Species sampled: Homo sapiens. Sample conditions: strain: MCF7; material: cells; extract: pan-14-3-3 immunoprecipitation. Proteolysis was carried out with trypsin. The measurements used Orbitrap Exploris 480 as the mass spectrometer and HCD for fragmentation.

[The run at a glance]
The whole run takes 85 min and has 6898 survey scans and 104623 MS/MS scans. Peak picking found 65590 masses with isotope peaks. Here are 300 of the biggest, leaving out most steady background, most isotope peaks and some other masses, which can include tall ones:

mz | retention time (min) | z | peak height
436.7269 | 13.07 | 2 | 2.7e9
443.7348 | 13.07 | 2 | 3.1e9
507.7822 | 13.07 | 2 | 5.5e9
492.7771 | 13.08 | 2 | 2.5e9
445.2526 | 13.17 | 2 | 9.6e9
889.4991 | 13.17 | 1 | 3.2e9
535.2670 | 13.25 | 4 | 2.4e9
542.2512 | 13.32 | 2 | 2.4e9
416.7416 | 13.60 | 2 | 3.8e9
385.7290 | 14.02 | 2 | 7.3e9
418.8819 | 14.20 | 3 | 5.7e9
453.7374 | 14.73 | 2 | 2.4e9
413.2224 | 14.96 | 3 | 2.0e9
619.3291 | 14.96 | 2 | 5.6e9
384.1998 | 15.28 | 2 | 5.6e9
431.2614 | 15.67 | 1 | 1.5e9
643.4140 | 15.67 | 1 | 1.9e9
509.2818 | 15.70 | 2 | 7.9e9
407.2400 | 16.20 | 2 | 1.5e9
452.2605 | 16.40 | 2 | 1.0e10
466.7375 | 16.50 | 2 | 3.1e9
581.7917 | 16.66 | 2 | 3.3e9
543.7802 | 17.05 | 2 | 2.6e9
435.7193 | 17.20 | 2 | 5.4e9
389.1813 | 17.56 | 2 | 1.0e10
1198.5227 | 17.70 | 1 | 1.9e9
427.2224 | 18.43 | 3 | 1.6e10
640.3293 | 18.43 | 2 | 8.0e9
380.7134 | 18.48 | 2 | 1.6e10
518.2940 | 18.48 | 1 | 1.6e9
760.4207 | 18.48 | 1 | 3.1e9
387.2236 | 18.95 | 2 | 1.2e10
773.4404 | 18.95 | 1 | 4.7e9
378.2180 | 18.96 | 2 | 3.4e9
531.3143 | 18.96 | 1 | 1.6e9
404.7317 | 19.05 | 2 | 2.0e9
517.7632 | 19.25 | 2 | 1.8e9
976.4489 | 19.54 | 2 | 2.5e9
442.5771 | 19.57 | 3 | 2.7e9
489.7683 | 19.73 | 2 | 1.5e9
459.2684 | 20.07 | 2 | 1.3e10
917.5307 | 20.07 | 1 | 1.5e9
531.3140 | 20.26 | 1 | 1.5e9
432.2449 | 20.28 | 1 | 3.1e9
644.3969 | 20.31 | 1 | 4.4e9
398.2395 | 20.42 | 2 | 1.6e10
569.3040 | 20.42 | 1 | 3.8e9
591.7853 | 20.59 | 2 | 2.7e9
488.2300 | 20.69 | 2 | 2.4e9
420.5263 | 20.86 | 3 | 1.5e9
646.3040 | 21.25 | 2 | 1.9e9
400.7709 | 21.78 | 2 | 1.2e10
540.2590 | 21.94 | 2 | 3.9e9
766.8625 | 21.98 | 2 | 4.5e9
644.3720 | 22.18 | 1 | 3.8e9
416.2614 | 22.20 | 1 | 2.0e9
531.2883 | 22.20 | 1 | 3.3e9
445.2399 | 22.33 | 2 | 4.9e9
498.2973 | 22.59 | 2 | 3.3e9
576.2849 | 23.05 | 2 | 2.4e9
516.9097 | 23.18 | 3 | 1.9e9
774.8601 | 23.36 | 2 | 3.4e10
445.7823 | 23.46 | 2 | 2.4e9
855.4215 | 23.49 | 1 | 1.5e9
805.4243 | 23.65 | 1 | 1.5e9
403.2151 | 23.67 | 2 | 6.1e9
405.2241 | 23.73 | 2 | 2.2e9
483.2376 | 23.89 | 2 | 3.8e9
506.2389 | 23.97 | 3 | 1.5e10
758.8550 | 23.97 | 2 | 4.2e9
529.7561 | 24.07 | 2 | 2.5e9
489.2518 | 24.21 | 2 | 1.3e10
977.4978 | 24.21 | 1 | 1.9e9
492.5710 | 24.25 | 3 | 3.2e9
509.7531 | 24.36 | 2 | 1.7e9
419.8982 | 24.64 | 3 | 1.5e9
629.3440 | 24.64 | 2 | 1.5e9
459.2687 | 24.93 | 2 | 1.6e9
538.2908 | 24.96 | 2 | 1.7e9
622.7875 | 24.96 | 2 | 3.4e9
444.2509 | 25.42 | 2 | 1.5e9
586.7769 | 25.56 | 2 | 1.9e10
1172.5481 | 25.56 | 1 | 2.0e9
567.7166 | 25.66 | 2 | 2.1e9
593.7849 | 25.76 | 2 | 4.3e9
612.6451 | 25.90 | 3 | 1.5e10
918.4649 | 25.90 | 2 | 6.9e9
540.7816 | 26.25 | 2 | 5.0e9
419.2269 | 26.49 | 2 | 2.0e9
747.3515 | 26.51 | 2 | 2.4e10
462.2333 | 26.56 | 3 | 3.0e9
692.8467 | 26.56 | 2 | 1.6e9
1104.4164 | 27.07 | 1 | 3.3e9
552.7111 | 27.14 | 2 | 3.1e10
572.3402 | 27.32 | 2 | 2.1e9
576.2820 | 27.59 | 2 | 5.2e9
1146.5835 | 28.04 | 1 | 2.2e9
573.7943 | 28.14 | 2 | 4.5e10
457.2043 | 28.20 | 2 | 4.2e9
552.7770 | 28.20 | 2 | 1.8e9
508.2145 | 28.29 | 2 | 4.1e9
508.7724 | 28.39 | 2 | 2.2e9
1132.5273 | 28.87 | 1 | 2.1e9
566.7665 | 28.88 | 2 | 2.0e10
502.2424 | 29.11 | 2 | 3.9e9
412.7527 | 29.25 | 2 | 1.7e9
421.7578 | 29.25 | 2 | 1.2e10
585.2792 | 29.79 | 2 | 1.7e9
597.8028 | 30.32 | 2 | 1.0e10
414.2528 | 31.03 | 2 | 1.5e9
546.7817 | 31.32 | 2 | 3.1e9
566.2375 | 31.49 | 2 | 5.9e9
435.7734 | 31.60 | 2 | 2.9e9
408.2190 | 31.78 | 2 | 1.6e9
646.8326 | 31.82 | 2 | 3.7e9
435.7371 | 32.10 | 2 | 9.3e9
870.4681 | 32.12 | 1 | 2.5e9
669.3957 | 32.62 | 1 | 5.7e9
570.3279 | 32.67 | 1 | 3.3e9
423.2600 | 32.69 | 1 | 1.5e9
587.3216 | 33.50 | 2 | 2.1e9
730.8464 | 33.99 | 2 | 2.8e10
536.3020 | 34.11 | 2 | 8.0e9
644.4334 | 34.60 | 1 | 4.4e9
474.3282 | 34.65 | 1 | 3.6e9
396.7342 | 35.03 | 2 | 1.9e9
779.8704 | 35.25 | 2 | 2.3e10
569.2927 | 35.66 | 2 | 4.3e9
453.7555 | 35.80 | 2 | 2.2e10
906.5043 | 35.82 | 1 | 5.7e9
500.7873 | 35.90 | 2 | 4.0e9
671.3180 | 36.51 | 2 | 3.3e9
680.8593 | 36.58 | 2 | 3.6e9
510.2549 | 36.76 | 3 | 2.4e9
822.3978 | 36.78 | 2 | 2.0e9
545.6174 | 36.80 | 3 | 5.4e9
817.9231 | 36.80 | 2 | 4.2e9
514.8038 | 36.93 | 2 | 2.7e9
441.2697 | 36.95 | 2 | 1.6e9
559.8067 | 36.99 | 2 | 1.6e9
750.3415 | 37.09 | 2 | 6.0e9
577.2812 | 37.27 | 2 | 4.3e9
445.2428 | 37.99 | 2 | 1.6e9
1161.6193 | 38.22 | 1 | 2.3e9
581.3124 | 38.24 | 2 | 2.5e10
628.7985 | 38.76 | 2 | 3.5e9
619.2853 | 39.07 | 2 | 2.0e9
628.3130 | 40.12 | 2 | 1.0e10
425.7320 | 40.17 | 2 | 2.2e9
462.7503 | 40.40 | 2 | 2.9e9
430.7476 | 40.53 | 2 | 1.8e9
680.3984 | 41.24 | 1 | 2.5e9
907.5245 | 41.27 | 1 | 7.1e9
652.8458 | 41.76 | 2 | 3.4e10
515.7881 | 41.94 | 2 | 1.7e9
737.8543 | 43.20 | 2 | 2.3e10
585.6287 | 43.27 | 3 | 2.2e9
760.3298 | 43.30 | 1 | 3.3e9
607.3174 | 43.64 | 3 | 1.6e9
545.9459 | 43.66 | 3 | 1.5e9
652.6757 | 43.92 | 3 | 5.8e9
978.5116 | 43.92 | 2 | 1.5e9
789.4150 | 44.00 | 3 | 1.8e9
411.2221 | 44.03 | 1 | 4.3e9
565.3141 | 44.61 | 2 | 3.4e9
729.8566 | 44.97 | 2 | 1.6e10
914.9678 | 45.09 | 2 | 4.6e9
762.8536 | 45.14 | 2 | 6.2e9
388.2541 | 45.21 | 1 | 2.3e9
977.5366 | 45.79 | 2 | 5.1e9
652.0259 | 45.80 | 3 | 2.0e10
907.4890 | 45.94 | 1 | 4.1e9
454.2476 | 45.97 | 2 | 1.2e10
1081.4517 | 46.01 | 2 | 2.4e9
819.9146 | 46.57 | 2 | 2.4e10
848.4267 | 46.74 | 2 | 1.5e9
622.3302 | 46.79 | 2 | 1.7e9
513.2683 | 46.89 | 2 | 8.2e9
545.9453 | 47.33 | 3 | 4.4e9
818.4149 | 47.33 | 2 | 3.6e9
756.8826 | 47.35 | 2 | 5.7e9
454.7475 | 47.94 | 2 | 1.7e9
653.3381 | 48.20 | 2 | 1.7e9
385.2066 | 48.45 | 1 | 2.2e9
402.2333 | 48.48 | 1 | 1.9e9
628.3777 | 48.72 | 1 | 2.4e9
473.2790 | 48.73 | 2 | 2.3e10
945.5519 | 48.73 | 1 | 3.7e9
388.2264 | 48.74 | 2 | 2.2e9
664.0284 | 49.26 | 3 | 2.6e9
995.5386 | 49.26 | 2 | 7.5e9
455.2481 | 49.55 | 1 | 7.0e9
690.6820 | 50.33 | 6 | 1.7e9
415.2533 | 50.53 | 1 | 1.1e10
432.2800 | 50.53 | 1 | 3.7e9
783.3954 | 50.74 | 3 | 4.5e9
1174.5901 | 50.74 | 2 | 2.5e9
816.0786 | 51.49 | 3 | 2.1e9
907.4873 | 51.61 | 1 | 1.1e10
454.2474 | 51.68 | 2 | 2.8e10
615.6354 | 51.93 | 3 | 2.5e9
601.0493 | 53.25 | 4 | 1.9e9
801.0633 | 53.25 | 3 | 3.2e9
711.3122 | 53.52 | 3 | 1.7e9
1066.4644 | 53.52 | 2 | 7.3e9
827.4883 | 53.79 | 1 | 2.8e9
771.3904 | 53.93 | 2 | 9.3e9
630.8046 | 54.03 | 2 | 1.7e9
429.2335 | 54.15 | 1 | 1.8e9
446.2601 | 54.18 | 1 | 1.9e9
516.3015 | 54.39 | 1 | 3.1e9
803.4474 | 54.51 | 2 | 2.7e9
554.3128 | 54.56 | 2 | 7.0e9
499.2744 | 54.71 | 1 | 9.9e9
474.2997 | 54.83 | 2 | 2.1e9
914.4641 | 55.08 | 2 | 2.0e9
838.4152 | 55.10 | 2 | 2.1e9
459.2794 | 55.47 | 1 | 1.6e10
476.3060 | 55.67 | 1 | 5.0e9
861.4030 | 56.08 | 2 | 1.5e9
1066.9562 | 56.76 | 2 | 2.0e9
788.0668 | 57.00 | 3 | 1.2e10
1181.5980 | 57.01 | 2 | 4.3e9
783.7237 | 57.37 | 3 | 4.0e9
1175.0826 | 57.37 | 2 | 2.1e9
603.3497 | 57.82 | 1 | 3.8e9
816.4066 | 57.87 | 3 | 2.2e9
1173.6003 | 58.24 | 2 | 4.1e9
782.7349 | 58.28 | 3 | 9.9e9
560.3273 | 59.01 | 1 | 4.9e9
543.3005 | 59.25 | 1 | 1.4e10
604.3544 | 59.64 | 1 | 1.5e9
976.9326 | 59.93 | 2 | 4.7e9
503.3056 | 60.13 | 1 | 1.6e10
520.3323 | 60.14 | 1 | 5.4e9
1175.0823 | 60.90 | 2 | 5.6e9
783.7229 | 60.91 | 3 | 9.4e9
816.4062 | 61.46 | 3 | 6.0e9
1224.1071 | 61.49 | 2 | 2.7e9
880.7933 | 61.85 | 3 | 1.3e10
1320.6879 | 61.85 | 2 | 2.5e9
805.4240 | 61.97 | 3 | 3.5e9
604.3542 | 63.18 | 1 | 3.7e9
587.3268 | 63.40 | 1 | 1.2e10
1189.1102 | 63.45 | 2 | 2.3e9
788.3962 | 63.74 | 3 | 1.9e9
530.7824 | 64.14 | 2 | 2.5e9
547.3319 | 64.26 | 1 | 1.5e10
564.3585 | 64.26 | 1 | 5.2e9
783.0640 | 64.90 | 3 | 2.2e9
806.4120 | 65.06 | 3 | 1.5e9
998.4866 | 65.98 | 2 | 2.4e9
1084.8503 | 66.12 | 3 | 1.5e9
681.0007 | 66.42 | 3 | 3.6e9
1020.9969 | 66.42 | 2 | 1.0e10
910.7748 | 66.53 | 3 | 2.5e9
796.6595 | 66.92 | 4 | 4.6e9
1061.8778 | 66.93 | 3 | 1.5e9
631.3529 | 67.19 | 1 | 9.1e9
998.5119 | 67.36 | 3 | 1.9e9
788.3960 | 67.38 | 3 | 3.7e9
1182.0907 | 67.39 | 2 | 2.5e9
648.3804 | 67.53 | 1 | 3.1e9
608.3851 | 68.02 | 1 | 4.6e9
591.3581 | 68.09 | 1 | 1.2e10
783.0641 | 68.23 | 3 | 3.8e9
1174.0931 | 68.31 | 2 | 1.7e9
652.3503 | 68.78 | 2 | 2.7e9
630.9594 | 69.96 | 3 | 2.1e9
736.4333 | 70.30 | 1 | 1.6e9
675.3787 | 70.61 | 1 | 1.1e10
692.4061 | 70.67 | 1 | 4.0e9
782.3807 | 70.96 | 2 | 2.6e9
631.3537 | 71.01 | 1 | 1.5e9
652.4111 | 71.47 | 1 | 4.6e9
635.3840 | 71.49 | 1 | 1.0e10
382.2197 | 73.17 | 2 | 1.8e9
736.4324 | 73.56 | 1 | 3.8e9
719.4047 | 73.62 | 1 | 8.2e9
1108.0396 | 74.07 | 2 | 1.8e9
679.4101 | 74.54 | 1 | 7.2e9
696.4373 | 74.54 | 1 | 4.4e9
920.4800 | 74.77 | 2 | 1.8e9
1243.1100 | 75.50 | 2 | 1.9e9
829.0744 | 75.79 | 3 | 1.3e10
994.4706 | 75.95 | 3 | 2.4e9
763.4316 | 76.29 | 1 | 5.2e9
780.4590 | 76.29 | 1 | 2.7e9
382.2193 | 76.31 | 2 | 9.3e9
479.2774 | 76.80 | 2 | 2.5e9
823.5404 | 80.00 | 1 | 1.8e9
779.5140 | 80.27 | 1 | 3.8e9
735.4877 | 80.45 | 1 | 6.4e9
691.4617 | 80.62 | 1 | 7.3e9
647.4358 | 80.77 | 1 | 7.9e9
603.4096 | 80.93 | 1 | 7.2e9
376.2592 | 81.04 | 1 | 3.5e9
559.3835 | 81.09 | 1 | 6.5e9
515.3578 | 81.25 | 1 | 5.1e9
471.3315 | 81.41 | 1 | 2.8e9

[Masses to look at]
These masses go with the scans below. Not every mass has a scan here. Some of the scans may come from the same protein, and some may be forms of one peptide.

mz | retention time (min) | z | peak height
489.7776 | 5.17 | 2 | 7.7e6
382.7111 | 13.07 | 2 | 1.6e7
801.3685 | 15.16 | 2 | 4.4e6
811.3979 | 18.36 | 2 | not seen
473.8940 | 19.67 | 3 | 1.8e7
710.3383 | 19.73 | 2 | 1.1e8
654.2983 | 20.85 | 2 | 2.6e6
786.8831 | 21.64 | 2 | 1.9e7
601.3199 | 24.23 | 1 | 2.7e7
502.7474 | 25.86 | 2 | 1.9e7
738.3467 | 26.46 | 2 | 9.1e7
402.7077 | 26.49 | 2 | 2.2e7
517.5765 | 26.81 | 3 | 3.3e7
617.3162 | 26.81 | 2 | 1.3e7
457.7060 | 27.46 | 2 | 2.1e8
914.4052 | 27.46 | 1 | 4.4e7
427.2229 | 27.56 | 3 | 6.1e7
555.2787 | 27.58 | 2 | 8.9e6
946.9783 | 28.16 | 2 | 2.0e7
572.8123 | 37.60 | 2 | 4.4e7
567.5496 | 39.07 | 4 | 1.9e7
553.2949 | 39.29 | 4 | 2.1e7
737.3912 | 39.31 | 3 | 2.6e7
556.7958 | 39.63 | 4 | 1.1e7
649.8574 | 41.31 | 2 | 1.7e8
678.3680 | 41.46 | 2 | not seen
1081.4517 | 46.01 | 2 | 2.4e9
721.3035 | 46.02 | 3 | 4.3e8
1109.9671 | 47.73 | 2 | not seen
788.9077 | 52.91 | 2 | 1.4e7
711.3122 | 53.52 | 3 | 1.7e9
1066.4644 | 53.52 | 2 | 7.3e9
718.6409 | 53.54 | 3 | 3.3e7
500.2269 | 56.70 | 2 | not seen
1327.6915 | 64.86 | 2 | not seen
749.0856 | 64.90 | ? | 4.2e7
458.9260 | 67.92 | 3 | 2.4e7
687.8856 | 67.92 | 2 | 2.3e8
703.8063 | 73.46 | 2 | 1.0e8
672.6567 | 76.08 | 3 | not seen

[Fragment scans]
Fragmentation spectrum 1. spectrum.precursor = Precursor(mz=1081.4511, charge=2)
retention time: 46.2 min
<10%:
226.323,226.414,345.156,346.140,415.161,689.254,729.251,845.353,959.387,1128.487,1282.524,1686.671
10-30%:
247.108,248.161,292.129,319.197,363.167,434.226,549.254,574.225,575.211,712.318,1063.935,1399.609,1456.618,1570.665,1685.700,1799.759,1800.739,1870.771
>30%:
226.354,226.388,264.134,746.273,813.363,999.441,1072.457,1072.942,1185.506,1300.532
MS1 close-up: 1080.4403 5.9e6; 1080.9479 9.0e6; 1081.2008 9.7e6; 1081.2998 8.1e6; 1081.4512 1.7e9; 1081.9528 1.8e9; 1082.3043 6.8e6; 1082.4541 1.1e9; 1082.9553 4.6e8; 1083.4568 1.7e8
Rank 1: QYANDNGVDGEWTYDDATK (confidence 0.99)
From: Immunoglobulin G-binding protein G (spg, P06654, Streptococcus sp.), a common contaminant
Peak identities: y11 at 1300.532, y10 at 1185.506, y8 at 999.441, precursor-NH3^2 at 1072.942, y7 at 813.363, precursor-H2O^2 at 1072.457, b7-NH3 at 746.273, a2 at 264.134, y13 at 1456.618, y6 at 712.318, y5 at 549.254, y4 at 434.226, b2 at 292.129, y14 at 1570.665, b3 at 363.167, y17 at 1870.771, y2 at 248.161, y3 at 319.197, b5-NH3 at 575.211, y15 at 1685.700, y12 at 1399.609, b5-H2O at 574.225, y11-H2O at 1282.524, b3-NH3 at 346.140, y9 at 1128.487, ANDN internal at 415.161, b6-NH3 at 689.254, b9-H2O at 959.387, b3-H2O at 345.156

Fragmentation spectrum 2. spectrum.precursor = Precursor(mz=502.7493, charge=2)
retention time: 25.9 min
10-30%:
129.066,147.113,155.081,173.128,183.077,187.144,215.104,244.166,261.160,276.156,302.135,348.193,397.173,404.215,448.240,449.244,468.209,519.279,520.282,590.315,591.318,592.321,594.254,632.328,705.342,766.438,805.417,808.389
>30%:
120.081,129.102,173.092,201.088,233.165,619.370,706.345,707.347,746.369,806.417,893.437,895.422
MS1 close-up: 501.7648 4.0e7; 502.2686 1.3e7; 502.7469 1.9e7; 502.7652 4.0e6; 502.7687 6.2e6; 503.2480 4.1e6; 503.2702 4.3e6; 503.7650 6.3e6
Rank 1: EAVDAATAEK (confidence 0.99)
From: Immunoglobulin G-binding protein G (spg, P06654, Streptococcus sp.), a common contaminant
Peak identities: y1-H2O at 129.102, a2 at 173.092, b2 at 201.088, y7 at 705.342, b2-H2O at 183.077, y1 at 147.113, b5-H2O at 468.209, y2 at 276.156, TAE internal at 302.135, y6 at 590.315, y5 at 519.279, b4-H2O at 397.173, y4 at 448.240

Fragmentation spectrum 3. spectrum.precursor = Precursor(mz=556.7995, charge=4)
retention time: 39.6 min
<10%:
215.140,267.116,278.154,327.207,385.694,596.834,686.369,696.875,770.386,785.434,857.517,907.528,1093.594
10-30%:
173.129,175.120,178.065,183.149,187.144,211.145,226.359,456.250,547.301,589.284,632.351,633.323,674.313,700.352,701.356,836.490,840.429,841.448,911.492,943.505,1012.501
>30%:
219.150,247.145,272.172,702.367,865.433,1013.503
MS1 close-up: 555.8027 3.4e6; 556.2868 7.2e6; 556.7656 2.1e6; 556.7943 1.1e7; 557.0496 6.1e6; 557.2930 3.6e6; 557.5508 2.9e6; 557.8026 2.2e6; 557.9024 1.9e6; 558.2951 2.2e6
Rank 1: TLKGETTTEAVDAATAEK(+14.02)VFK (confidence 0.20) / TLKGETTTEAVDAATAE(+14.02)KVFK (confidence 0.15)
From: Immunoglobulin G-binding protein G (spg, P06654, Streptococcus sp.), a common contaminant, if the peptide is right
Peak identities (first sequence): a2 at 187.144, y10^2 at 547.301, y12^2 at 632.351, y7 at 836.490, y8 at 907.528, y10 at 1093.594, y11^2 at 596.834, b2 at 215.140, y13^2 at 696.875

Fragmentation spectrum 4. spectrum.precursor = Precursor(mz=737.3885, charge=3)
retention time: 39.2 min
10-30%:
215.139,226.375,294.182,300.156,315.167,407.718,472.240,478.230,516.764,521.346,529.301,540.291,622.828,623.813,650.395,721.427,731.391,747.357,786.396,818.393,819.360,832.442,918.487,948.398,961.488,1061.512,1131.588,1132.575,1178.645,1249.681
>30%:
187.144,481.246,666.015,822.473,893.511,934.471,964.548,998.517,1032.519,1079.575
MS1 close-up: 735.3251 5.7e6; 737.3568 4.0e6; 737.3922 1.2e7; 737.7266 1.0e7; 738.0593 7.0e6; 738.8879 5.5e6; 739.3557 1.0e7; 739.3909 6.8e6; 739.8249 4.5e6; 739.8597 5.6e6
Rank 1: TLKGETTTEAVDAATAEKVFK (confidence 0.99)
From: Immunoglobulin G-binding protein G (spg, P06654, Streptococcus sp.), a common contaminant
Peak identities: y10 at 1079.575, b10 at 1032.519, y7 at 822.473, a2 at 187.144, y8 at 893.511, y18^2 at 934.471, y9 at 964.548, y19^2 at 998.517, y19^3 at 666.015, b9^2 at 481.246, b9 at 961.488, b10^2 at 516.764, y6 at 721.427, y11 at 1178.645, KGE internal at 315.167, b9-H2O^2 at 472.240, b2 at 215.139, b7 at 731.391, b12^2 at 623.813, y2 at 294.182, b8 at 832.442, y12 at 1249.681, y10^2 at 540.291, b5 at 529.301, EAV internal at 300.156, y4 at 521.346, b11 at 1131.588, b8-H2O^2 at 407.718

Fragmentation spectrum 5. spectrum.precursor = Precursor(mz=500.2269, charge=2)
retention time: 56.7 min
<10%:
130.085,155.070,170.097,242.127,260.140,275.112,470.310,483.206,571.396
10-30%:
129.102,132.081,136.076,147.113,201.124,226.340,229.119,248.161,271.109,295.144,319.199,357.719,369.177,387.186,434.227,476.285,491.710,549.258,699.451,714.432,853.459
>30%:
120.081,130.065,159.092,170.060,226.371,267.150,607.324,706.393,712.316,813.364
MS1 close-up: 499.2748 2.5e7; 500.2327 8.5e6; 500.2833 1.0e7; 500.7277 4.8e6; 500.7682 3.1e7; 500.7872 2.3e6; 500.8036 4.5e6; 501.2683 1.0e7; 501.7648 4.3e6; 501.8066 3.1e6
Against scan 1, this peptide measures about 1162.45 Da lighter. Shared peaks include scan 1's y2, y3, y4, y6 and y7.
Rank 1: WTYDDATK (confidence 0.99)
From: Immunoglobulin G-binding protein G (spg, P06654, Streptococcus sp.), a common contaminant
Peak identities: imm W at 159.092, y7 at 813.364, y6 at 712.316, y1 at 147.113, y2 at 248.161, imm Y at 136.076, y3 at 319.199, y1-H2O at 129.102, y4 at 434.227, precursor-NH3^2 at 491.710, a2 at 260.140, y1-NH3 at 130.085

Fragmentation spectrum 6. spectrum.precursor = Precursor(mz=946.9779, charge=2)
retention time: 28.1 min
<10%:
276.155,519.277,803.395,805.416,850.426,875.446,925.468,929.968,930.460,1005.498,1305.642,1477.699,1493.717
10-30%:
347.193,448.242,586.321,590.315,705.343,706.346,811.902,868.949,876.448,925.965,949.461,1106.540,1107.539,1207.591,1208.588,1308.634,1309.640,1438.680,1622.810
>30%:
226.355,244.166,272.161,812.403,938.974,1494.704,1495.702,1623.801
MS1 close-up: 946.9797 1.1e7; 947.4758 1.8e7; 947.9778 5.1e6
Compared with scan 2, the neutral mass is about 888.46 Da heavier. Recurring here: scan 2's y2, y4, y5, y6 and y7.
Rank 1: (+57.02)-TLKGETTTEAVDAATAEK (confidence 0.65)
From: Immunoglobulin G-binding protein G (spg, P06654, Streptococcus sp.), a common contaminant, if the peptide is right
Peak identities: a2 at 244.166, b2 at 272.161, y6 at 590.315, y4 at 448.242, b5 at 586.321, y7 at 705.343, y3 at 347.193, y2 at 276.155, y5 at 519.277, y9 at 875.446

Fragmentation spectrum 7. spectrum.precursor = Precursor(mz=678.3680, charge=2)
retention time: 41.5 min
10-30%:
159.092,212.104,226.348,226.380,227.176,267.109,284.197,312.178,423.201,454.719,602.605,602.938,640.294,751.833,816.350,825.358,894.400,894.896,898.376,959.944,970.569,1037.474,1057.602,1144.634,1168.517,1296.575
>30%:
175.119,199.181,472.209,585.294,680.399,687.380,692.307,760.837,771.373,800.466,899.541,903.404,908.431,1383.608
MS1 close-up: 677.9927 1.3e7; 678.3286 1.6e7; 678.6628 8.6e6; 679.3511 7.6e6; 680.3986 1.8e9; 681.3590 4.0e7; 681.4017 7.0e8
Rank 1: (+57.02)-GPSSAVLPSALGSR (confidence 0.60)
From: Protein phosphatase 1 regulatory subunit 3D (PPP1R3D, O95685), if the peptide is right
Peak identities: y7 at 687.380, y1 at 175.119, y8 at 800.466, y9 at 899.541, AVL internal at 284.197, y10 at 970.569, y11 at 1057.602, y12 at 1144.634, b2 at 212.104

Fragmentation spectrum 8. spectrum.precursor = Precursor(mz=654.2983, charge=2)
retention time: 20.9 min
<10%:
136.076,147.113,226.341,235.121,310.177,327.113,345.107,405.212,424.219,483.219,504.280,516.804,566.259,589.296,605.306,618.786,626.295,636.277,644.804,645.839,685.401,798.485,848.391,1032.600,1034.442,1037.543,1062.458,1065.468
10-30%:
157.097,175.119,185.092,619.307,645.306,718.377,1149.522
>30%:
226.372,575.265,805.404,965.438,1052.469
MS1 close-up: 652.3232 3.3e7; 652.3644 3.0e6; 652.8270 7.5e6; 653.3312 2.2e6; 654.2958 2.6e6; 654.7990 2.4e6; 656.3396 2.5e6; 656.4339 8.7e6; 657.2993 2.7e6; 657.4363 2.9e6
Rank 1: ASPSC(+57.02)SVDVTER (confidence 0.99)
From: Serine-rich coiled-coil domain-containing protein 1 (CCSER1, Q9C0I3)
Peak identities: y10^2 at 575.265, y9 at 1052.469, y8 at 965.438, y7 at 805.404, y5 at 619.307, y1 at 175.119, SP internal at 185.092, y10 at 1149.522, y6 at 718.377, SP-CO internal at 157.097, y4 at 504.280, y3 at 405.212, y10-H2O^2 at 566.259, y8^2 at 483.219, y11^2 at 618.786

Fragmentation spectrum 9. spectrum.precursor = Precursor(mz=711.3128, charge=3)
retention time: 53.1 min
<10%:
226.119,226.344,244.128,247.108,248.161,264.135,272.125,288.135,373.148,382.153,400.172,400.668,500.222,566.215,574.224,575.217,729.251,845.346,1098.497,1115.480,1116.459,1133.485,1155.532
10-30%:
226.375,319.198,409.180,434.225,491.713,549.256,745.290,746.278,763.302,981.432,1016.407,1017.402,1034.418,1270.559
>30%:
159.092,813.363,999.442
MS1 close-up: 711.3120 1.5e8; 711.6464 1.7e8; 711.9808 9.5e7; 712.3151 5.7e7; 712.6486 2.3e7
Compared with scan 5, this peptide measures about 1132.48 Da heavier. The peaks in common include scan 5's y2, y3, y4 and y7.
Rank 1: QYANDNGVDGVWTYDDATK (confidence 0.99)
From: Immunoglobulin G-binding protein G (spg, P06654, Streptococcus sp.), a common contaminant
Peak identities: y8 at 999.442, imm W at 159.092, y7 at 813.363, b7-NH3 at 746.278, b7 at 763.302, y11 at 1270.559, b10 at 1034.418, y5 at 549.256, y8-NH3^2 at 491.713, y4 at 434.225, b10-H2O M+1 at 1017.402, b7-H2O at 745.290, b10-H2O at 1016.407, y8-H2O at 981.432, y3 at 319.198, y2 at 248.161, a2 at 264.135, y8^2 at 500.222, GVD internal at 272.125, y10 at 1155.532, WT internal at 288.135, b8-NH3 at 845.346, b11-H2O at 1115.480, b11-NH3 at 1116.459, b11 at 1133.485, b5-H2O at 574.224

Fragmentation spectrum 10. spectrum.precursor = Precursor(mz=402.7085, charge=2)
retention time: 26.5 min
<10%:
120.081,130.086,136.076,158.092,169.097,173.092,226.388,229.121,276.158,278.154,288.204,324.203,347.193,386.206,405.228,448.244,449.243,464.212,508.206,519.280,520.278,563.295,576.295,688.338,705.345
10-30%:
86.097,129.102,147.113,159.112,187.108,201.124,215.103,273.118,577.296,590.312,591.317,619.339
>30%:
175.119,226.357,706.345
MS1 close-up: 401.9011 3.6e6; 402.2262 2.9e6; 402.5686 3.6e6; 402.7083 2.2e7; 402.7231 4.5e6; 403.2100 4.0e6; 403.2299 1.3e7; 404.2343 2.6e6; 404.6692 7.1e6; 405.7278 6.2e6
Relative to scan 2, the neutral mass is about 200.08 Da lighter. Shared peaks include that scan's y1, y2, y4, y5, y6 and y7.
Rank 1: VDAATAEK (confidence 0.99)
From: Immunoglobulin G-binding protein G (spg, P06654, Streptococcus sp.), a common contaminant
Peak identities: b2 at 215.103, a2 at 187.108, y1 at 147.113, y1-H2O at 129.102, y6 at 590.312, y7 at 705.345, y3 at 347.193, y1-NH3 at 130.086, y2 at 276.158, y4 at 448.244, y5 at 519.280

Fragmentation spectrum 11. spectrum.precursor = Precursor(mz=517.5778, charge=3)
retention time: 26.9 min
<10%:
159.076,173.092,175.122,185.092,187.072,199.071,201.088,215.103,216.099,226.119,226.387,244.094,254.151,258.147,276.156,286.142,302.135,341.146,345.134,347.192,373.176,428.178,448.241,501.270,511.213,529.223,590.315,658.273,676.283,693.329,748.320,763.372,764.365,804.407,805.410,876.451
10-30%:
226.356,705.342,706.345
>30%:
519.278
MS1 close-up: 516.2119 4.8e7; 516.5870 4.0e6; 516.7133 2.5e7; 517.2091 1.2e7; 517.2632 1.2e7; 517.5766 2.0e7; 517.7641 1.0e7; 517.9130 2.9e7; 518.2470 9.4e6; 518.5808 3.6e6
Against scan 2, the neutral mass is about 546.23 Da heavier. Shared peaks include that scan's y2, y4, y5, y6 and y7.
Rank 1: (+57.02)-GETTTEAVDAATAEK (confidence 0.65) / GE(+57.02)TTTEAVDAATAEK (confidence 0.10)
From: Immunoglobulin G-binding protein G (spg, P06654, Streptococcus sp.), a common contaminant, if the peptide is right
Peak identities (first sequence): y5 at 519.278, y7 at 705.342, y5-H2O at 501.270, y3 at 347.192, y2 at 276.156, y4 at 448.241, y6 at 590.315, b2 at 244.094, y2-H2O at 258.147, DA-CO internal at 159.076, a2 at 216.099, b6-H2O at 658.273, b4-H2O at 428.178, AT internal at 173.092, EA internal at 201.088, VD internal at 215.103, DA internal at 187.072, y8 at 804.407, b5-H2O at 529.223, b6 at 676.283, AVD internal at 286.142, TEA internal at 302.135

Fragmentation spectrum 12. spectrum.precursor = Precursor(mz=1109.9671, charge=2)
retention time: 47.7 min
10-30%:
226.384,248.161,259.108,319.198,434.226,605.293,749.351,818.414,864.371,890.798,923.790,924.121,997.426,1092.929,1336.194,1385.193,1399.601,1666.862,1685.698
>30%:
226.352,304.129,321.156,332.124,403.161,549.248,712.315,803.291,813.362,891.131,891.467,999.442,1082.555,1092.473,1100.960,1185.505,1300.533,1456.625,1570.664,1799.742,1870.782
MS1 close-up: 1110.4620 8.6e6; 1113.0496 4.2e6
Rank 1: unknown

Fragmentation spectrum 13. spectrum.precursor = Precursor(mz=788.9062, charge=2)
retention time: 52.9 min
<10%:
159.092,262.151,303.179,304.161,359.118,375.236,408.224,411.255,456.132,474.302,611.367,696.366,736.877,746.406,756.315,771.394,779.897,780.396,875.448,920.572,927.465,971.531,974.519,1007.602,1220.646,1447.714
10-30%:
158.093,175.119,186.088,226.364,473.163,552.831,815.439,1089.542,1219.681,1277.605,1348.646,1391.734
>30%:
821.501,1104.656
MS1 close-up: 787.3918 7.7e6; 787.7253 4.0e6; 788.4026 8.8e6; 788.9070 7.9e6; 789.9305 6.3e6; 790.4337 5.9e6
Rank 1: NAGDDPSVPLHVLSR (confidence 0.99)
From: Protein phosphatase 1 regulatory subunit 3D (PPP1R3D, O95685)
Peak identities: y7 at 821.501, y10 at 1104.656, y10^2 at 552.831, b2 at 186.088, a2 at 158.093, y1 at 175.119, b5 at 473.163, y11 at 1219.681, y13 at 1391.734, y9 at 1007.602, y3 at 375.236, precursor-NH3^2 at 780.396, y8 at 920.572, y4 at 474.302, y5 at 611.367, y13^2 at 696.366, precursor-H2O^2 at 779.897, y2 at 262.151, b8 at 756.315, y7^2 at 411.255, b5-NH3 at 456.132, AGDD internal at 359.118

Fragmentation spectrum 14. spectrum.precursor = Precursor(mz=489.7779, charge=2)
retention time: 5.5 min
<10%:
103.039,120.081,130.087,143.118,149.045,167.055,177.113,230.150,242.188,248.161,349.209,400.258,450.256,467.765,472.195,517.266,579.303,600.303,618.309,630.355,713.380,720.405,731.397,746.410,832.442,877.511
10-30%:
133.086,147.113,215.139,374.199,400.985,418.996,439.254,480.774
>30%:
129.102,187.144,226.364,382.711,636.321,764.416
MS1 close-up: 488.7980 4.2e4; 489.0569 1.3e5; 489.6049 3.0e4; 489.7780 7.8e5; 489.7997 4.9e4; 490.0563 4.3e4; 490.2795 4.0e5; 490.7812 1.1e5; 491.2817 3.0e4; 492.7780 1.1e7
Rank 1: TLKGETTTK (confidence 0.99)
From: Immunoglobulin G-binding protein G (spg, P06654, Streptococcus sp.), a common contaminant
Peak identities: a2 at 187.144, y7 at 764.416, y1-H2O at 129.102, y6 at 636.321, y7^2 at 382.711, b2 at 215.139, y7-NH3^2 at 374.199, y1 at 147.113, y8^2 at 439.254, precursor-H2O^2 at 480.774, y2 at 248.161, y4 at 450.256, y1-NH3 at 130.087, y6-H2O at 618.309, y7-H2O at 746.410, LK internal at 242.188, y5 at 579.303, b7 at 731.397, y3 at 349.209, b7-H2O at 713.380, y2-H2O at 230.150, b8 at 832.442, b4 at 400.258

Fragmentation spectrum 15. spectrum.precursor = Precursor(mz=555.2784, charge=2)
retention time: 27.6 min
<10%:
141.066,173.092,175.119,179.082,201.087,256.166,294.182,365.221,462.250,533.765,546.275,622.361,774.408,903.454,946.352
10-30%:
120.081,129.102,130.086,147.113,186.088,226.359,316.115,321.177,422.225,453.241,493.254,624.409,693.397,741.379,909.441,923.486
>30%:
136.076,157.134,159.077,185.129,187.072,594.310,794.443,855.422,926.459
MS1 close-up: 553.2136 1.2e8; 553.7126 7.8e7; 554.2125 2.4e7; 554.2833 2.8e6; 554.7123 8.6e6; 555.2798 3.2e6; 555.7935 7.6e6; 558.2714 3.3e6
Rank 1: DAETAEKAFK (confidence 0.99)
From: Immunoglobulin G-binding protein G (spg, P06654, Streptococcus sp.), a common contaminant
Peak identities: a2 at 159.077, b2 at 187.072, y7 at 794.443, y1-H2O at 129.102, y1 at 147.113, y8 at 923.486, imm F at 120.081, y6 at 693.397, y8-H2O^2 at 453.241, y1-NH3 at 130.086, b3 at 316.115, y8^2 at 462.250, y2 at 294.182, precursor-H2O^2 at 546.275, y5 at 622.361, y3 at 365.221

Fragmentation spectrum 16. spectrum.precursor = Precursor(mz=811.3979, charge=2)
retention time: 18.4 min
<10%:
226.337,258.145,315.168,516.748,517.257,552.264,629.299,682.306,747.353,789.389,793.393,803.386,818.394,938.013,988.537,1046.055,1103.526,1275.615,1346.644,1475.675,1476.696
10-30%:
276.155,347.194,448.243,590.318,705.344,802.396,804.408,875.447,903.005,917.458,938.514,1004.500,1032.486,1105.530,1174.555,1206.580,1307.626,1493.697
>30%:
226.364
Against scan 2, this peptide measures about 617.30 Da heavier. Recurring here: that scan's y2, y4, y6 and y7. Shifted by that mass: that scan's b2 to 818.394 (b8 here).
Rank 1: KGETTTEAVDAATAEK (confidence 0.99)
From: Immunoglobulin G-binding protein G (spg, P06654, Streptococcus sp.), a common contaminant
Peak identities: precursor-H2O^2 at 802.396, y6 at 590.318, b10 at 1032.486, y9 at 875.447, y15 at 1493.697, y11 at 1105.530, y7 at 705.344, y12 at 1206.580, y2 at 276.155, y3 at 347.194, y4 at 448.243, b9 at 917.458, b12 at 1174.555, y10 at 1004.500, y8 at 804.408, y13 at 1307.626, b14 at 1346.644, b15 at 1475.675, b8 at 818.394, y2-H2O at 258.145, b11^2 at 552.264, b11 at 1103.526, b7 at 747.353, y15-NH3 at 1476.696, b3 at 315.168, b13 at 1275.615, b13-H2O^2 at 629.299, b5 at 517.257, b10^2 at 516.748

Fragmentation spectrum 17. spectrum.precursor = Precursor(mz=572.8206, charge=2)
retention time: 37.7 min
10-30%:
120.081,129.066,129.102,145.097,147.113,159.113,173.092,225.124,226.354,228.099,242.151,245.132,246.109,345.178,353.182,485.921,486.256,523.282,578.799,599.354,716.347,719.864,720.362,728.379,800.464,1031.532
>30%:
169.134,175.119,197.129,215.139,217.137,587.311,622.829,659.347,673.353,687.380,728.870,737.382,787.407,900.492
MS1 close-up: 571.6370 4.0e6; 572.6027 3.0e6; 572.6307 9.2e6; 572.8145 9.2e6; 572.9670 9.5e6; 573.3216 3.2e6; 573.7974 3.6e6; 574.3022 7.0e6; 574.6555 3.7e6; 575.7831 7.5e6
Rank 1: SSAVLPSALGSR (confidence 0.80)
From: Protein phosphatase 1 regulatory subunit 3D (PPP1R3D, O95685), if the peptide is right
Peak identities: y7 at 687.380, y1 at 175.119, y8 at 800.464, b3-H2O at 228.099, b4 at 345.178, b3 at 246.109

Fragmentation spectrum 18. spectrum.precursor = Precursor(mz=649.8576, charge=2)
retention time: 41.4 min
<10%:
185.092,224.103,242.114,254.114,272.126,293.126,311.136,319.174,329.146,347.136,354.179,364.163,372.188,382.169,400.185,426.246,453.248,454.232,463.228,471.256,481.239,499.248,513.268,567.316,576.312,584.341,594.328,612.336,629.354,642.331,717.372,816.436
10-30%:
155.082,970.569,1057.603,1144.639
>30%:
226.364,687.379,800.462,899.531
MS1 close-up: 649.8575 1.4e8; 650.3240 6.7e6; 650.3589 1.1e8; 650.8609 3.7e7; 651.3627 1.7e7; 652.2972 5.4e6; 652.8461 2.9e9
Rank 1: GPSSAVLPSALGSR (confidence 0.99)
From: Protein phosphatase 1 regulatory subunit 3D (PPP1R3D, O95685)
Peak identities: y7 at 687.379, y8 at 800.462, y9 at 899.531, y10 at 970.569, y12 at 1144.639, b2 at 155.082, y11 at 1057.603, b3 at 242.114, b6-H2O at 481.239, b5-H2O at 382.169, b4-H2O at 311.136, b7 at 612.336, a6 at 471.256, b3-H2O at 224.103, b6 at 499.248, b5 at 400.185, a7 at 584.341, PSALGS internal at 513.268, a5 at 372.188, PS internal at 185.092, b7-H2O at 594.328, y3 at 319.174, b4 at 329.146
Probably co-isolated: AAEVLVYGAPPGR (2+, m/z 650.36): b3 at 272.126, y4 at 426.246, y7 at 717.372, y8 at 816.436

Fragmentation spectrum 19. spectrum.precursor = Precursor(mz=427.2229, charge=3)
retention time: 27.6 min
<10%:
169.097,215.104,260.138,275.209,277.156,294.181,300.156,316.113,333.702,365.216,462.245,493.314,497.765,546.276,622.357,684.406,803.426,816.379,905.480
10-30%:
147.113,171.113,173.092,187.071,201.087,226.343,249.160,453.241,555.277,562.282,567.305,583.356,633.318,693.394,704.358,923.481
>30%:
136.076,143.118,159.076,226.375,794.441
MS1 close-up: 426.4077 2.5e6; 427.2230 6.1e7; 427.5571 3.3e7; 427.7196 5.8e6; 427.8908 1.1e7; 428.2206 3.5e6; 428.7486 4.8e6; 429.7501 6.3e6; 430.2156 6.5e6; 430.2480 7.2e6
Against scan 15, this peptide measures about 170.10 Da heavier. The two peak together, so the shorter may have broken off the longer in the ion source. Shared peaks include scan 15's y1, y2, y3, y5, y6, y7, y8 and y8^2.
Rank 1: AVDAETAEKAFK (confidence 0.99)
From: Immunoglobulin G-binding protein G (spg, P06654, Streptococcus sp.), a common contaminant
Peak identities: a2 at 143.118, y7 at 794.441, DA-CO internal at 159.076, DA internal at 187.071, y10^2 at 555.277, b2 at 171.113, AE internal at 201.087, y6 at 693.394, y1 at 147.113, TA internal at 173.092, y8 at 923.481, y8-H2O^2 at 453.241, DAE internal at 316.113, y3 at 365.216, y5 at 622.357, y4 at 493.314, y9^2 at 497.765, y10-H2O^2 at 546.276, y2-NH3 at 277.156, y2 at 294.181, y8^2 at 462.245, y8-H2O at 905.480, VD internal at 215.104
Probably co-isolated: YLAEVAAGDDKK (3+, m/z 427.22): y2 at 275.209, y5 at 562.282, y6 at 633.318, y7 at 704.358, y8 at 803.426

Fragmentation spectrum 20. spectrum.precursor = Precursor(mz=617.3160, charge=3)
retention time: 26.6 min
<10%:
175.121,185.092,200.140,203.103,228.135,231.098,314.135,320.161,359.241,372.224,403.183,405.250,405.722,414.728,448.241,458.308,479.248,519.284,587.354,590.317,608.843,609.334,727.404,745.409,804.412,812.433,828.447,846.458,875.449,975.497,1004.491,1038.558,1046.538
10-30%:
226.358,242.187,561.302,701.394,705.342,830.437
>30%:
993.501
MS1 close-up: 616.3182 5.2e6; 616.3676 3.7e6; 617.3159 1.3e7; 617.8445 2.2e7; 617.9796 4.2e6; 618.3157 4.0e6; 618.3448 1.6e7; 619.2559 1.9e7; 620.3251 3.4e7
Rank 1: TLK(+14.02)GETTTEAVDAATAEK (confidence 0.20) / TLKGE(+14.02)TTTEAVDAATAEK (confidence 0.15)
From: Immunoglobulin G-binding protein G (spg, P06654, Streptococcus sp.), a common contaminant, if the peptide is right
Peak identities (first sequence): y7 at 705.342, y8 at 804.412, y9 at 875.449, b9 at 975.497, y6 at 590.317, b10 at 1046.538, b8-H2O at 828.447, b8-H2O^2 at 414.728, y10 at 1004.491, y4 at 448.241, TTEA internal at 403.183, b7 at 745.409, b7-H2O at 727.404, b9-H2O^2 at 479.248, y5 at 519.284, b8 at 846.458

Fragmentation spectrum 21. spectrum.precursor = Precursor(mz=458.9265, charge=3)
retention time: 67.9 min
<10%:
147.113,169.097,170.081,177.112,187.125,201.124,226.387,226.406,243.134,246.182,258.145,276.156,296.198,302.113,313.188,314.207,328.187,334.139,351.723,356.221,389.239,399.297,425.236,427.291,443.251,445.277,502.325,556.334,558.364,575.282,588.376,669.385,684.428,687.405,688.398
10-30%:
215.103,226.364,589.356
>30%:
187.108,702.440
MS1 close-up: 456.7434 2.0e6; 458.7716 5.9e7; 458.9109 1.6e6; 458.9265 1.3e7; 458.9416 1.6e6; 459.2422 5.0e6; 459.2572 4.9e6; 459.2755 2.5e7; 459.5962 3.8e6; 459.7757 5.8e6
Rank 1: FADALGLELAQVK (confidence 0.90)
From: Protein phosphatase 1 regulatory subunit 3D (PPP1R3D, O95685)
Peak identities: y1 at 147.113, y6 at 687.405, y5 at 558.364, y4 at 445.277, y6-H2O at 669.385, b6 at 575.282, y2 at 246.182, b3 at 334.139

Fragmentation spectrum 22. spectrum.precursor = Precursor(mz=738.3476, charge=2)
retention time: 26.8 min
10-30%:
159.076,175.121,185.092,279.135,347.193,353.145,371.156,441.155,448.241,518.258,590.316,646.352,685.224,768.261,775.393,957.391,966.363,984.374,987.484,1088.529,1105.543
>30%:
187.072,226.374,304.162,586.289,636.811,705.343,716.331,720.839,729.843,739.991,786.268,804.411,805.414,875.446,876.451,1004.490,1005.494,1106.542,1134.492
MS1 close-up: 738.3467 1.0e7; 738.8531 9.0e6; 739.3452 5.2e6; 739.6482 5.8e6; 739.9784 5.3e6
Rank 1: GET(-18.01)TTEAVDAATAEK (confidence 0.45) / GETT(-18.01)TEAVDAATAEK (confidence 0.45)
From: Immunoglobulin G-binding protein G (spg, P06654, Streptococcus sp.), a common contaminant
Peak identities (first sequence): y9 at 875.446, y7 at 705.343, b2 at 187.072, y8 at 804.411, y10 at 1004.490, a2 at 159.076, y6 at 590.316, y4 at 448.241, y11 at 1105.543, y3 at 347.193, b4 at 371.156, b4-H2O at 353.145

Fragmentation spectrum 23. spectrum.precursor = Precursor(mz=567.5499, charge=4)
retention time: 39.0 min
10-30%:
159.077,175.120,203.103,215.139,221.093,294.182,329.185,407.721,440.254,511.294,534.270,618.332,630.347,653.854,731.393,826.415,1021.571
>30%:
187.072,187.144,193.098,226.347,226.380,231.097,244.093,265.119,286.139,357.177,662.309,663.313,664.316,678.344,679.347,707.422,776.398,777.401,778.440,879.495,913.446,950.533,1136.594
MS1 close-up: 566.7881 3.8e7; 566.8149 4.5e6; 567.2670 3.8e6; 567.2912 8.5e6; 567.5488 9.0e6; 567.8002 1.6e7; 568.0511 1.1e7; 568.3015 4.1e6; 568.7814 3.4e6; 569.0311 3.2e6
Relative to scan 4, this peptide measures about 57.03 Da heavier. The peaks in common include that scan's b2, b7 and y2. Shifted by that mass: that scan's y6 to 778.440, y7 to 879.495, y8 to 950.533, y9 to 1021.571, y10 to 1136.594.
Rank 1: TLKGETTTEAVDAATAEK(+57.02)VFK (confidence 0.55) / TLKGETTTEAVDAATAE(+57.02)KVFK (confidence 0.20)
From: Immunoglobulin G-binding protein G (spg, P06654, Streptococcus sp.), a common contaminant, if the peptide is right
Peak identities (first sequence): a2 at 187.144, y7 at 879.495, y6 at 778.440, y8 at 950.533, y10 at 1136.594, AVDA internal at 357.177, AVD internal at 286.139, y12^2 at 653.854, y9^2 at 511.294, b2 at 215.139, y9 at 1021.571, b7 at 731.393, b8-H2O^2 at 407.721, y11^2 at 618.332, y2 at 294.182, y7^2 at 440.254, b6 at 630.347

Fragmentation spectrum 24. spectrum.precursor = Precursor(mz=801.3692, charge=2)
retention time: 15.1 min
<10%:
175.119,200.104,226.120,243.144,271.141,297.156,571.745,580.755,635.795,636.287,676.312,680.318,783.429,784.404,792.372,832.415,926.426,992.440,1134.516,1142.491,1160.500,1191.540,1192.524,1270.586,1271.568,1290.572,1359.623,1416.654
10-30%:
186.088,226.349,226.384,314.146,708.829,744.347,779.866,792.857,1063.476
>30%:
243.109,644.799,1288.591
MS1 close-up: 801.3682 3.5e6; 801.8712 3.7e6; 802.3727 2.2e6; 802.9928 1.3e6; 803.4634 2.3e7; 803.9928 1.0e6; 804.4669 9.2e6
Rank 1: (+43.01)-AAGAPGAAC(+57.02)RPGC(+57.02)SQK (confidence 0.90)
From: Protein phosphatase 1 regulatory subunit 3D (PPP1R3D, O95685)
Peak identities: y12^2 at 644.799, y12 at 1288.591, b3 at 243.109, y15^2 at 744.347, b4 at 314.146, precursor-NH3^2 at 792.857, b2 at 186.088, y14^2 at 708.829, y9 at 1063.476, y13^2 at 680.318, y11 at 1191.540, y6 at 676.312, y12-NH3^2 at 636.287, y8 at 992.440, AGA internal at 200.104, y12-NH3 at 1271.568, y10 at 1134.516, b10 at 926.426, y14 at 1416.654, AGAP internal at 297.156, y7 at 832.415, y12-H2O^2 at 635.795, GAP internal at 226.120, y13 at 1359.623, y12-H2O at 1270.586

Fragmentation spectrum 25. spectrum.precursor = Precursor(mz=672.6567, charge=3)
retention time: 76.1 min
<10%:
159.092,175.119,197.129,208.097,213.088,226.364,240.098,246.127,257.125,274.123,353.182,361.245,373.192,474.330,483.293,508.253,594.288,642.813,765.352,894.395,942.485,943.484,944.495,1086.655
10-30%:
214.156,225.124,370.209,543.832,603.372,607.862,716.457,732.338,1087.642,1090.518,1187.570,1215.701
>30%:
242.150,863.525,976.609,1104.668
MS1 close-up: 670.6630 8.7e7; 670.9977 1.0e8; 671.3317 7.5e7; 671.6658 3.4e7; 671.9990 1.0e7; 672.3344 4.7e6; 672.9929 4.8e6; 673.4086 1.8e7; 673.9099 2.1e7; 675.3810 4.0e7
Rank 1: C(+57.02)LVPDFPPPVEAADFGER (confidence 0.99)
From: Protein phosphatase 1 regulatory subunit 3D (PPP1R3D, O95685)
Peak identities: y10 at 1090.518, b6 at 732.338, y11 at 1187.570, b2 at 274.123, y11^2 at 594.288, y8 at 894.395, b3 at 373.192, a2 at 246.127, y4 at 508.253, y12^2 at 642.813, y7 at 765.352, y1 at 175.119

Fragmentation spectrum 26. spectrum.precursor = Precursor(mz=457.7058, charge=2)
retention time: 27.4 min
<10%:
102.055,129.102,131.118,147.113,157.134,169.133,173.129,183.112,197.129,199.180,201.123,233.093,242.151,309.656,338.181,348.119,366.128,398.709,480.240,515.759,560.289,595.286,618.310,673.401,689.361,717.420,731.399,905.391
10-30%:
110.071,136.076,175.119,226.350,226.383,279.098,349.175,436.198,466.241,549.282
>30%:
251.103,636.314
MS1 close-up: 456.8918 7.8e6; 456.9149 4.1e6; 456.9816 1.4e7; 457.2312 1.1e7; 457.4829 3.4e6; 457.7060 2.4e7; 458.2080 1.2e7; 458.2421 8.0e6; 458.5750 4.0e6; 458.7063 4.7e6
Rank 1: DYSLTC(+57.02)R (confidence 0.90)
From: Protein phosphatase 1 regulatory subunit 3D (PPP1R3D, O95685)
Peak identities: a2 at 251.103, y5 at 636.314, y3 at 436.198, imm Y at 136.076, y4 at 549.282, b2 at 279.098, y1 at 175.119, SL-CO internal at 173.129, b3-H2O at 348.119, y5-H2O at 618.310, y5-H2O^2 at 309.656, SL internal at 201.123, b3 at 366.128, SL-H2O internal at 183.112

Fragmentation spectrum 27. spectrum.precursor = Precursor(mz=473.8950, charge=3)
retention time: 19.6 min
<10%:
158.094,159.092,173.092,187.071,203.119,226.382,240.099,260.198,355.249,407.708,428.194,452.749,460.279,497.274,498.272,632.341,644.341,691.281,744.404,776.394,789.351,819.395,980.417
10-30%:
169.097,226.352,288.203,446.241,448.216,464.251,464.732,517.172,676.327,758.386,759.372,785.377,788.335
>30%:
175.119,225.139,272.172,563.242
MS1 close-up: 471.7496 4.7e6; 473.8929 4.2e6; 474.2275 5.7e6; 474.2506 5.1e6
Rank 1: APPPTPAPSGC(+57.02)DPR (confidence 0.90)
From: Protein phosphatase 1 regulatory subunit 3D (PPP1R3D, O95685)
Peak identities: y2 at 272.172, y1 at 175.119, b5 at 464.251, y7 at 788.335, PSGC(+57.02)D internal at 517.172, b2 at 169.097, b5-H2O at 446.241, y6 at 691.281, b7 at 632.341, y1-NH3 at 158.094

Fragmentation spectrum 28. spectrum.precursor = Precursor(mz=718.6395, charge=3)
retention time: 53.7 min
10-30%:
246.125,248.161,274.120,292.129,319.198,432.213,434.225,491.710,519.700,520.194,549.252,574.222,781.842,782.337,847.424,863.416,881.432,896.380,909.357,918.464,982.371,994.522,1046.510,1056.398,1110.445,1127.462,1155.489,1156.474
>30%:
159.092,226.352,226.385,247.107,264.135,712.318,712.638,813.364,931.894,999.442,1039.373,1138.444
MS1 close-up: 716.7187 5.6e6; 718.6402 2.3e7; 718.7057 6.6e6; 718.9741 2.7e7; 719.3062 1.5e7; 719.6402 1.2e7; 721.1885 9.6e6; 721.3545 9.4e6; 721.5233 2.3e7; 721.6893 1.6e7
Against scan 9, this peptide measures about 21.98 Da heavier. The peaks in common include scan 9's y2, y3, y4, y5, y7 and y8. Shifted by that mass: that scan's b10 to 1056.398.
Rank 1: QYANDNGVDGVWTYDDATK with a sodium ion in place of a proton (+21.982 Da); the site is not settled (confidence 0.90)
From: Immunoglobulin G-binding protein G (spg, P06654, Streptococcus sp.), a common contaminant
Peak identities: imm W at 159.092, y7 at 813.364, y8 at 999.442, y6 at 712.318, b10-NH3 at 1039.373, precursor-H2O^3 at 712.638, y17^2 at 931.894, b11-NH3 at 1138.444, a2 at 264.135, y4 at 434.225, y5 at 549.252, y3 at 319.198, y2 at 248.161, b10 at 1056.398, y8-NH3^2 at 491.710, b5-H2O at 574.222, y16^2 at 896.380, b2 at 292.129, y14^2 M+1 at 782.337, b2-H2O at 274.120, y14^2 at 781.842

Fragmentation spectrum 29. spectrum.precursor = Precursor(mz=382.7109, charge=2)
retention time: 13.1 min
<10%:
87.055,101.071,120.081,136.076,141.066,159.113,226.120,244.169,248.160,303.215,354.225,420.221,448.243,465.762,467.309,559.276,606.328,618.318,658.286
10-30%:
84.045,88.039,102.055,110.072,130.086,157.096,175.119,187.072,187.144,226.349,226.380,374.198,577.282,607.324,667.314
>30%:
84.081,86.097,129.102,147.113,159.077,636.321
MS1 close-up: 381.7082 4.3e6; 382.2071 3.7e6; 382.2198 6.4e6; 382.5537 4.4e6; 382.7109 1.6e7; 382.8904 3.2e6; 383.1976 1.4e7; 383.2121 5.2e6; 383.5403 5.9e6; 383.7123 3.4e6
Relative to scan 14, the neutral mass is about 214.13 Da lighter. Shared peaks include scan 14's y1, y2 and y6. Shifted by that mass: that scan's b8 to 618.318 (b6 here).
Rank 1: KGETTTK (confidence 0.90)
From: Immunoglobulin G-binding protein G (spg, P06654, Streptococcus sp.), a common contaminant
Peak identities: imm K-NH3 at 84.081, y1-H2O at 129.102, y6 at 636.321, y1 at 147.113, imm E-H2O at 84.045, precursor-NH3^2 at 374.198, y1-NH3 at 130.086, imm E at 102.055, y2 at 248.160, b6 at 618.318

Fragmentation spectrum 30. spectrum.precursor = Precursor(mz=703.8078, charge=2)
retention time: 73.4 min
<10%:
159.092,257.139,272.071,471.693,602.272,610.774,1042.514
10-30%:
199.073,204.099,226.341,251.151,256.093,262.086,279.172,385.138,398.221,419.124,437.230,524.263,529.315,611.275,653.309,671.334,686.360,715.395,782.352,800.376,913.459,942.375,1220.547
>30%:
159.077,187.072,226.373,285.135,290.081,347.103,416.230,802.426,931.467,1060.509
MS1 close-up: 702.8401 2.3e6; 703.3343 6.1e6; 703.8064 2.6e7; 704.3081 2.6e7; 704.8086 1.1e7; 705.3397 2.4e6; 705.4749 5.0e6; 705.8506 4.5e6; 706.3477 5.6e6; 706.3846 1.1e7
Rank 1: GEC(+57.02)EESWIHFI (confidence 0.99)
From: Protein phosphatase 1 regulatory subunit 3D (PPP1R3D, O95685)
Peak identities: y3 at 416.230, EC(+57.02) internal at 290.081, a2 at 159.077, y7 at 931.467, b2 at 187.072, y6 at 802.426, b3 at 347.103, y8 at 1060.509, HF internal at 285.135, EC(+57.02)-CO internal at 262.086, y2 at 279.172, EC(+57.02)E internal at 419.124, y4 at 529.315, IH internal at 251.151, y9 at 1220.547, y5 at 715.395, SWIH internal at 524.263, y7-H2O at 913.459, y9^2 M+1 at 611.275, WIH internal at 437.230, y3-H2O at 398.221, HF-CO internal at 257.139, y9^2 at 610.774, EC(+57.02)-H2O internal at 272.071, imm W at 159.092

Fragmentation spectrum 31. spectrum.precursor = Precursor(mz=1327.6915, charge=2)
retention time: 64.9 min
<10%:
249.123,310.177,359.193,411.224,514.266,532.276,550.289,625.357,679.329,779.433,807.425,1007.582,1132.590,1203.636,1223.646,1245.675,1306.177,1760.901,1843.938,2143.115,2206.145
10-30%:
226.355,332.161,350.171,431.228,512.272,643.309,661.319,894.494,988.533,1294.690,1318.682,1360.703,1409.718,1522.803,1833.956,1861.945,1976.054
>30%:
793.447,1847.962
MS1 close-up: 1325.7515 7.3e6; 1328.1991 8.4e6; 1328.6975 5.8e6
Rank 1: no peptide assigned

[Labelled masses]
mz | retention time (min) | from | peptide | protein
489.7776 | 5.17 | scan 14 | TLKGETTTK | spg of Streptococcus sp., a contaminant
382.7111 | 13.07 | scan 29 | KGETTTK | spg of Streptococcus sp., a contaminant
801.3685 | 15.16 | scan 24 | (+43.01)-AAGAPGAAC(+57.02)RPGC(+57.02)SQK | PPP1R3D
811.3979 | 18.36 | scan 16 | KGETTTEAVDAATAEK | spg of Streptococcus sp., a contaminant
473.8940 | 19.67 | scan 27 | APPPTPAPSGC(+57.02)DPR | PPP1R3D
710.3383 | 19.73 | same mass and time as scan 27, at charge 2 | APPPTPAPSGC(+57.02)DPR | PPP1R3D
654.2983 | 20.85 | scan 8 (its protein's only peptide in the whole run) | ASPSC(+57.02)SVDVTER | CCSER1 (rests on one peptide)
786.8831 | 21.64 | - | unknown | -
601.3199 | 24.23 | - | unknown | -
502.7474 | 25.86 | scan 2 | EAVDAATAEK | spg of Streptococcus sp., a contaminant
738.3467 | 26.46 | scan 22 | GET(-18.01)TTEAVDAATAEK (site uncertain) | spg of Streptococcus sp., a contaminant
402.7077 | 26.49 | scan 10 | VDAATAEK | spg of Streptococcus sp., a contaminant
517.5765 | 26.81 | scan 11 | (+57.02)-GETTTEAVDAATAEK (uncertain) | spg of Streptococcus sp., a contaminant, if the peptide is right
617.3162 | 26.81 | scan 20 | TLK(+14.02)GETTTEAVDAATAEK (only a guess) | spg of Streptococcus sp., a contaminant, if the peptide is right
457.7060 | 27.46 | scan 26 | DYSLTC(+57.02)R | PPP1R3D
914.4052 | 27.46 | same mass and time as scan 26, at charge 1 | DYSLTC(+57.02)R | PPP1R3D
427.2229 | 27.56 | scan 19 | AVDAETAEKAFK | spg of Streptococcus sp., a contaminant
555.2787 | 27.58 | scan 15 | DAETAEKAFK | spg of Streptococcus sp., a contaminant
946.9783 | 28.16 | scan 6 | (+57.02)-TLKGETTTEAVDAATAEK (uncertain) | spg of Streptococcus sp., a contaminant, if the peptide is right
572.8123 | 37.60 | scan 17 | SSAVLPSALGSR (uncertain) | PPP1R3D, if the peptide is right
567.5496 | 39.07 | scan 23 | TLKGETTTEAVDAATAEK(+57.02)VFK (uncertain) | spg of Streptococcus sp., a contaminant, if the peptide is right
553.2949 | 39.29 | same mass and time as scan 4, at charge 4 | TLKGETTTEAVDAATAEKVFK | spg of Streptococcus sp., a contaminant
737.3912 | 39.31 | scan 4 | TLKGETTTEAVDAATAEKVFK | spg of Streptococcus sp., a contaminant
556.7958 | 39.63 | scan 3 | TLKGETTTEAVDAATAEK(+14.02)VFK (only a guess) | spg of Streptococcus sp., a contaminant, if the peptide is right
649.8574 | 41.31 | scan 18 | GPSSAVLPSALGSR | PPP1R3D
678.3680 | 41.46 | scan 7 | (+57.02)-GPSSAVLPSALGSR (uncertain) | PPP1R3D, if the peptide is right
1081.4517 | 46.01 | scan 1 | QYANDNGVDGEWTYDDATK | spg of Streptococcus sp., a contaminant
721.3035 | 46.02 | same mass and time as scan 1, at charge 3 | QYANDNGVDGEWTYDDATK | spg of Streptococcus sp., a contaminant
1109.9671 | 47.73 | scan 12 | unknown | -
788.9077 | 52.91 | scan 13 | NAGDDPSVPLHVLSR | PPP1R3D
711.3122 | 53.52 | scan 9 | QYANDNGVDGVWTYDDATK | spg of Streptococcus sp., a contaminant
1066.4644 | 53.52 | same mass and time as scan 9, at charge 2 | QYANDNGVDGVWTYDDATK | spg of Streptococcus sp., a contaminant
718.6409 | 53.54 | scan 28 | QYANDNGVDGVWTYDDATK, carrying a sodium ion in place of a proton (+21.982 Da) at an undetermined site | spg of Streptococcus sp., a contaminant
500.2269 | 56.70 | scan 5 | WTYDDATK | spg of Streptococcus sp., a contaminant
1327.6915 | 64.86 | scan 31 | unknown | -
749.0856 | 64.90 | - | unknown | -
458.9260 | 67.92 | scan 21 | FADALGLELAQVK | PPP1R3D
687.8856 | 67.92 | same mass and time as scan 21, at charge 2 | FADALGLELAQVK | PPP1R3D
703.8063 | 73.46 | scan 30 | GEC(+57.02)EESWIHFI | PPP1R3D
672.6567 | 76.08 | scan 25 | C(+57.02)LVPDFPPPVEAADFGER | PPP1R3D

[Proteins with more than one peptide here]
- Scans 1, 2, 4, 5, 9, 10, 14, 15, 16, 19, 22, 28 and 29: 12 peptides of Immunoglobulin G-binding protein G (spg, P06654, Streptococcus sp.), a common contaminant. These scans cover residues 237-276 and 307-346 of its 448 residues. Scans 3, 6, 11, 20 and 23 may belong here too.
- Scans 13, 18, 21, 24, 25, 26, 27 and 30: 8 peptides of Protein phosphatase 1 regulatory subunit 3D (PPP1R3D, O95685). These scans cover residues 4-17, 50-63, 85-100, 105-117, 120-134, 154-171, 274-280 and 289-299 of its 299 residues. Scans 7 and 17 may belong here too.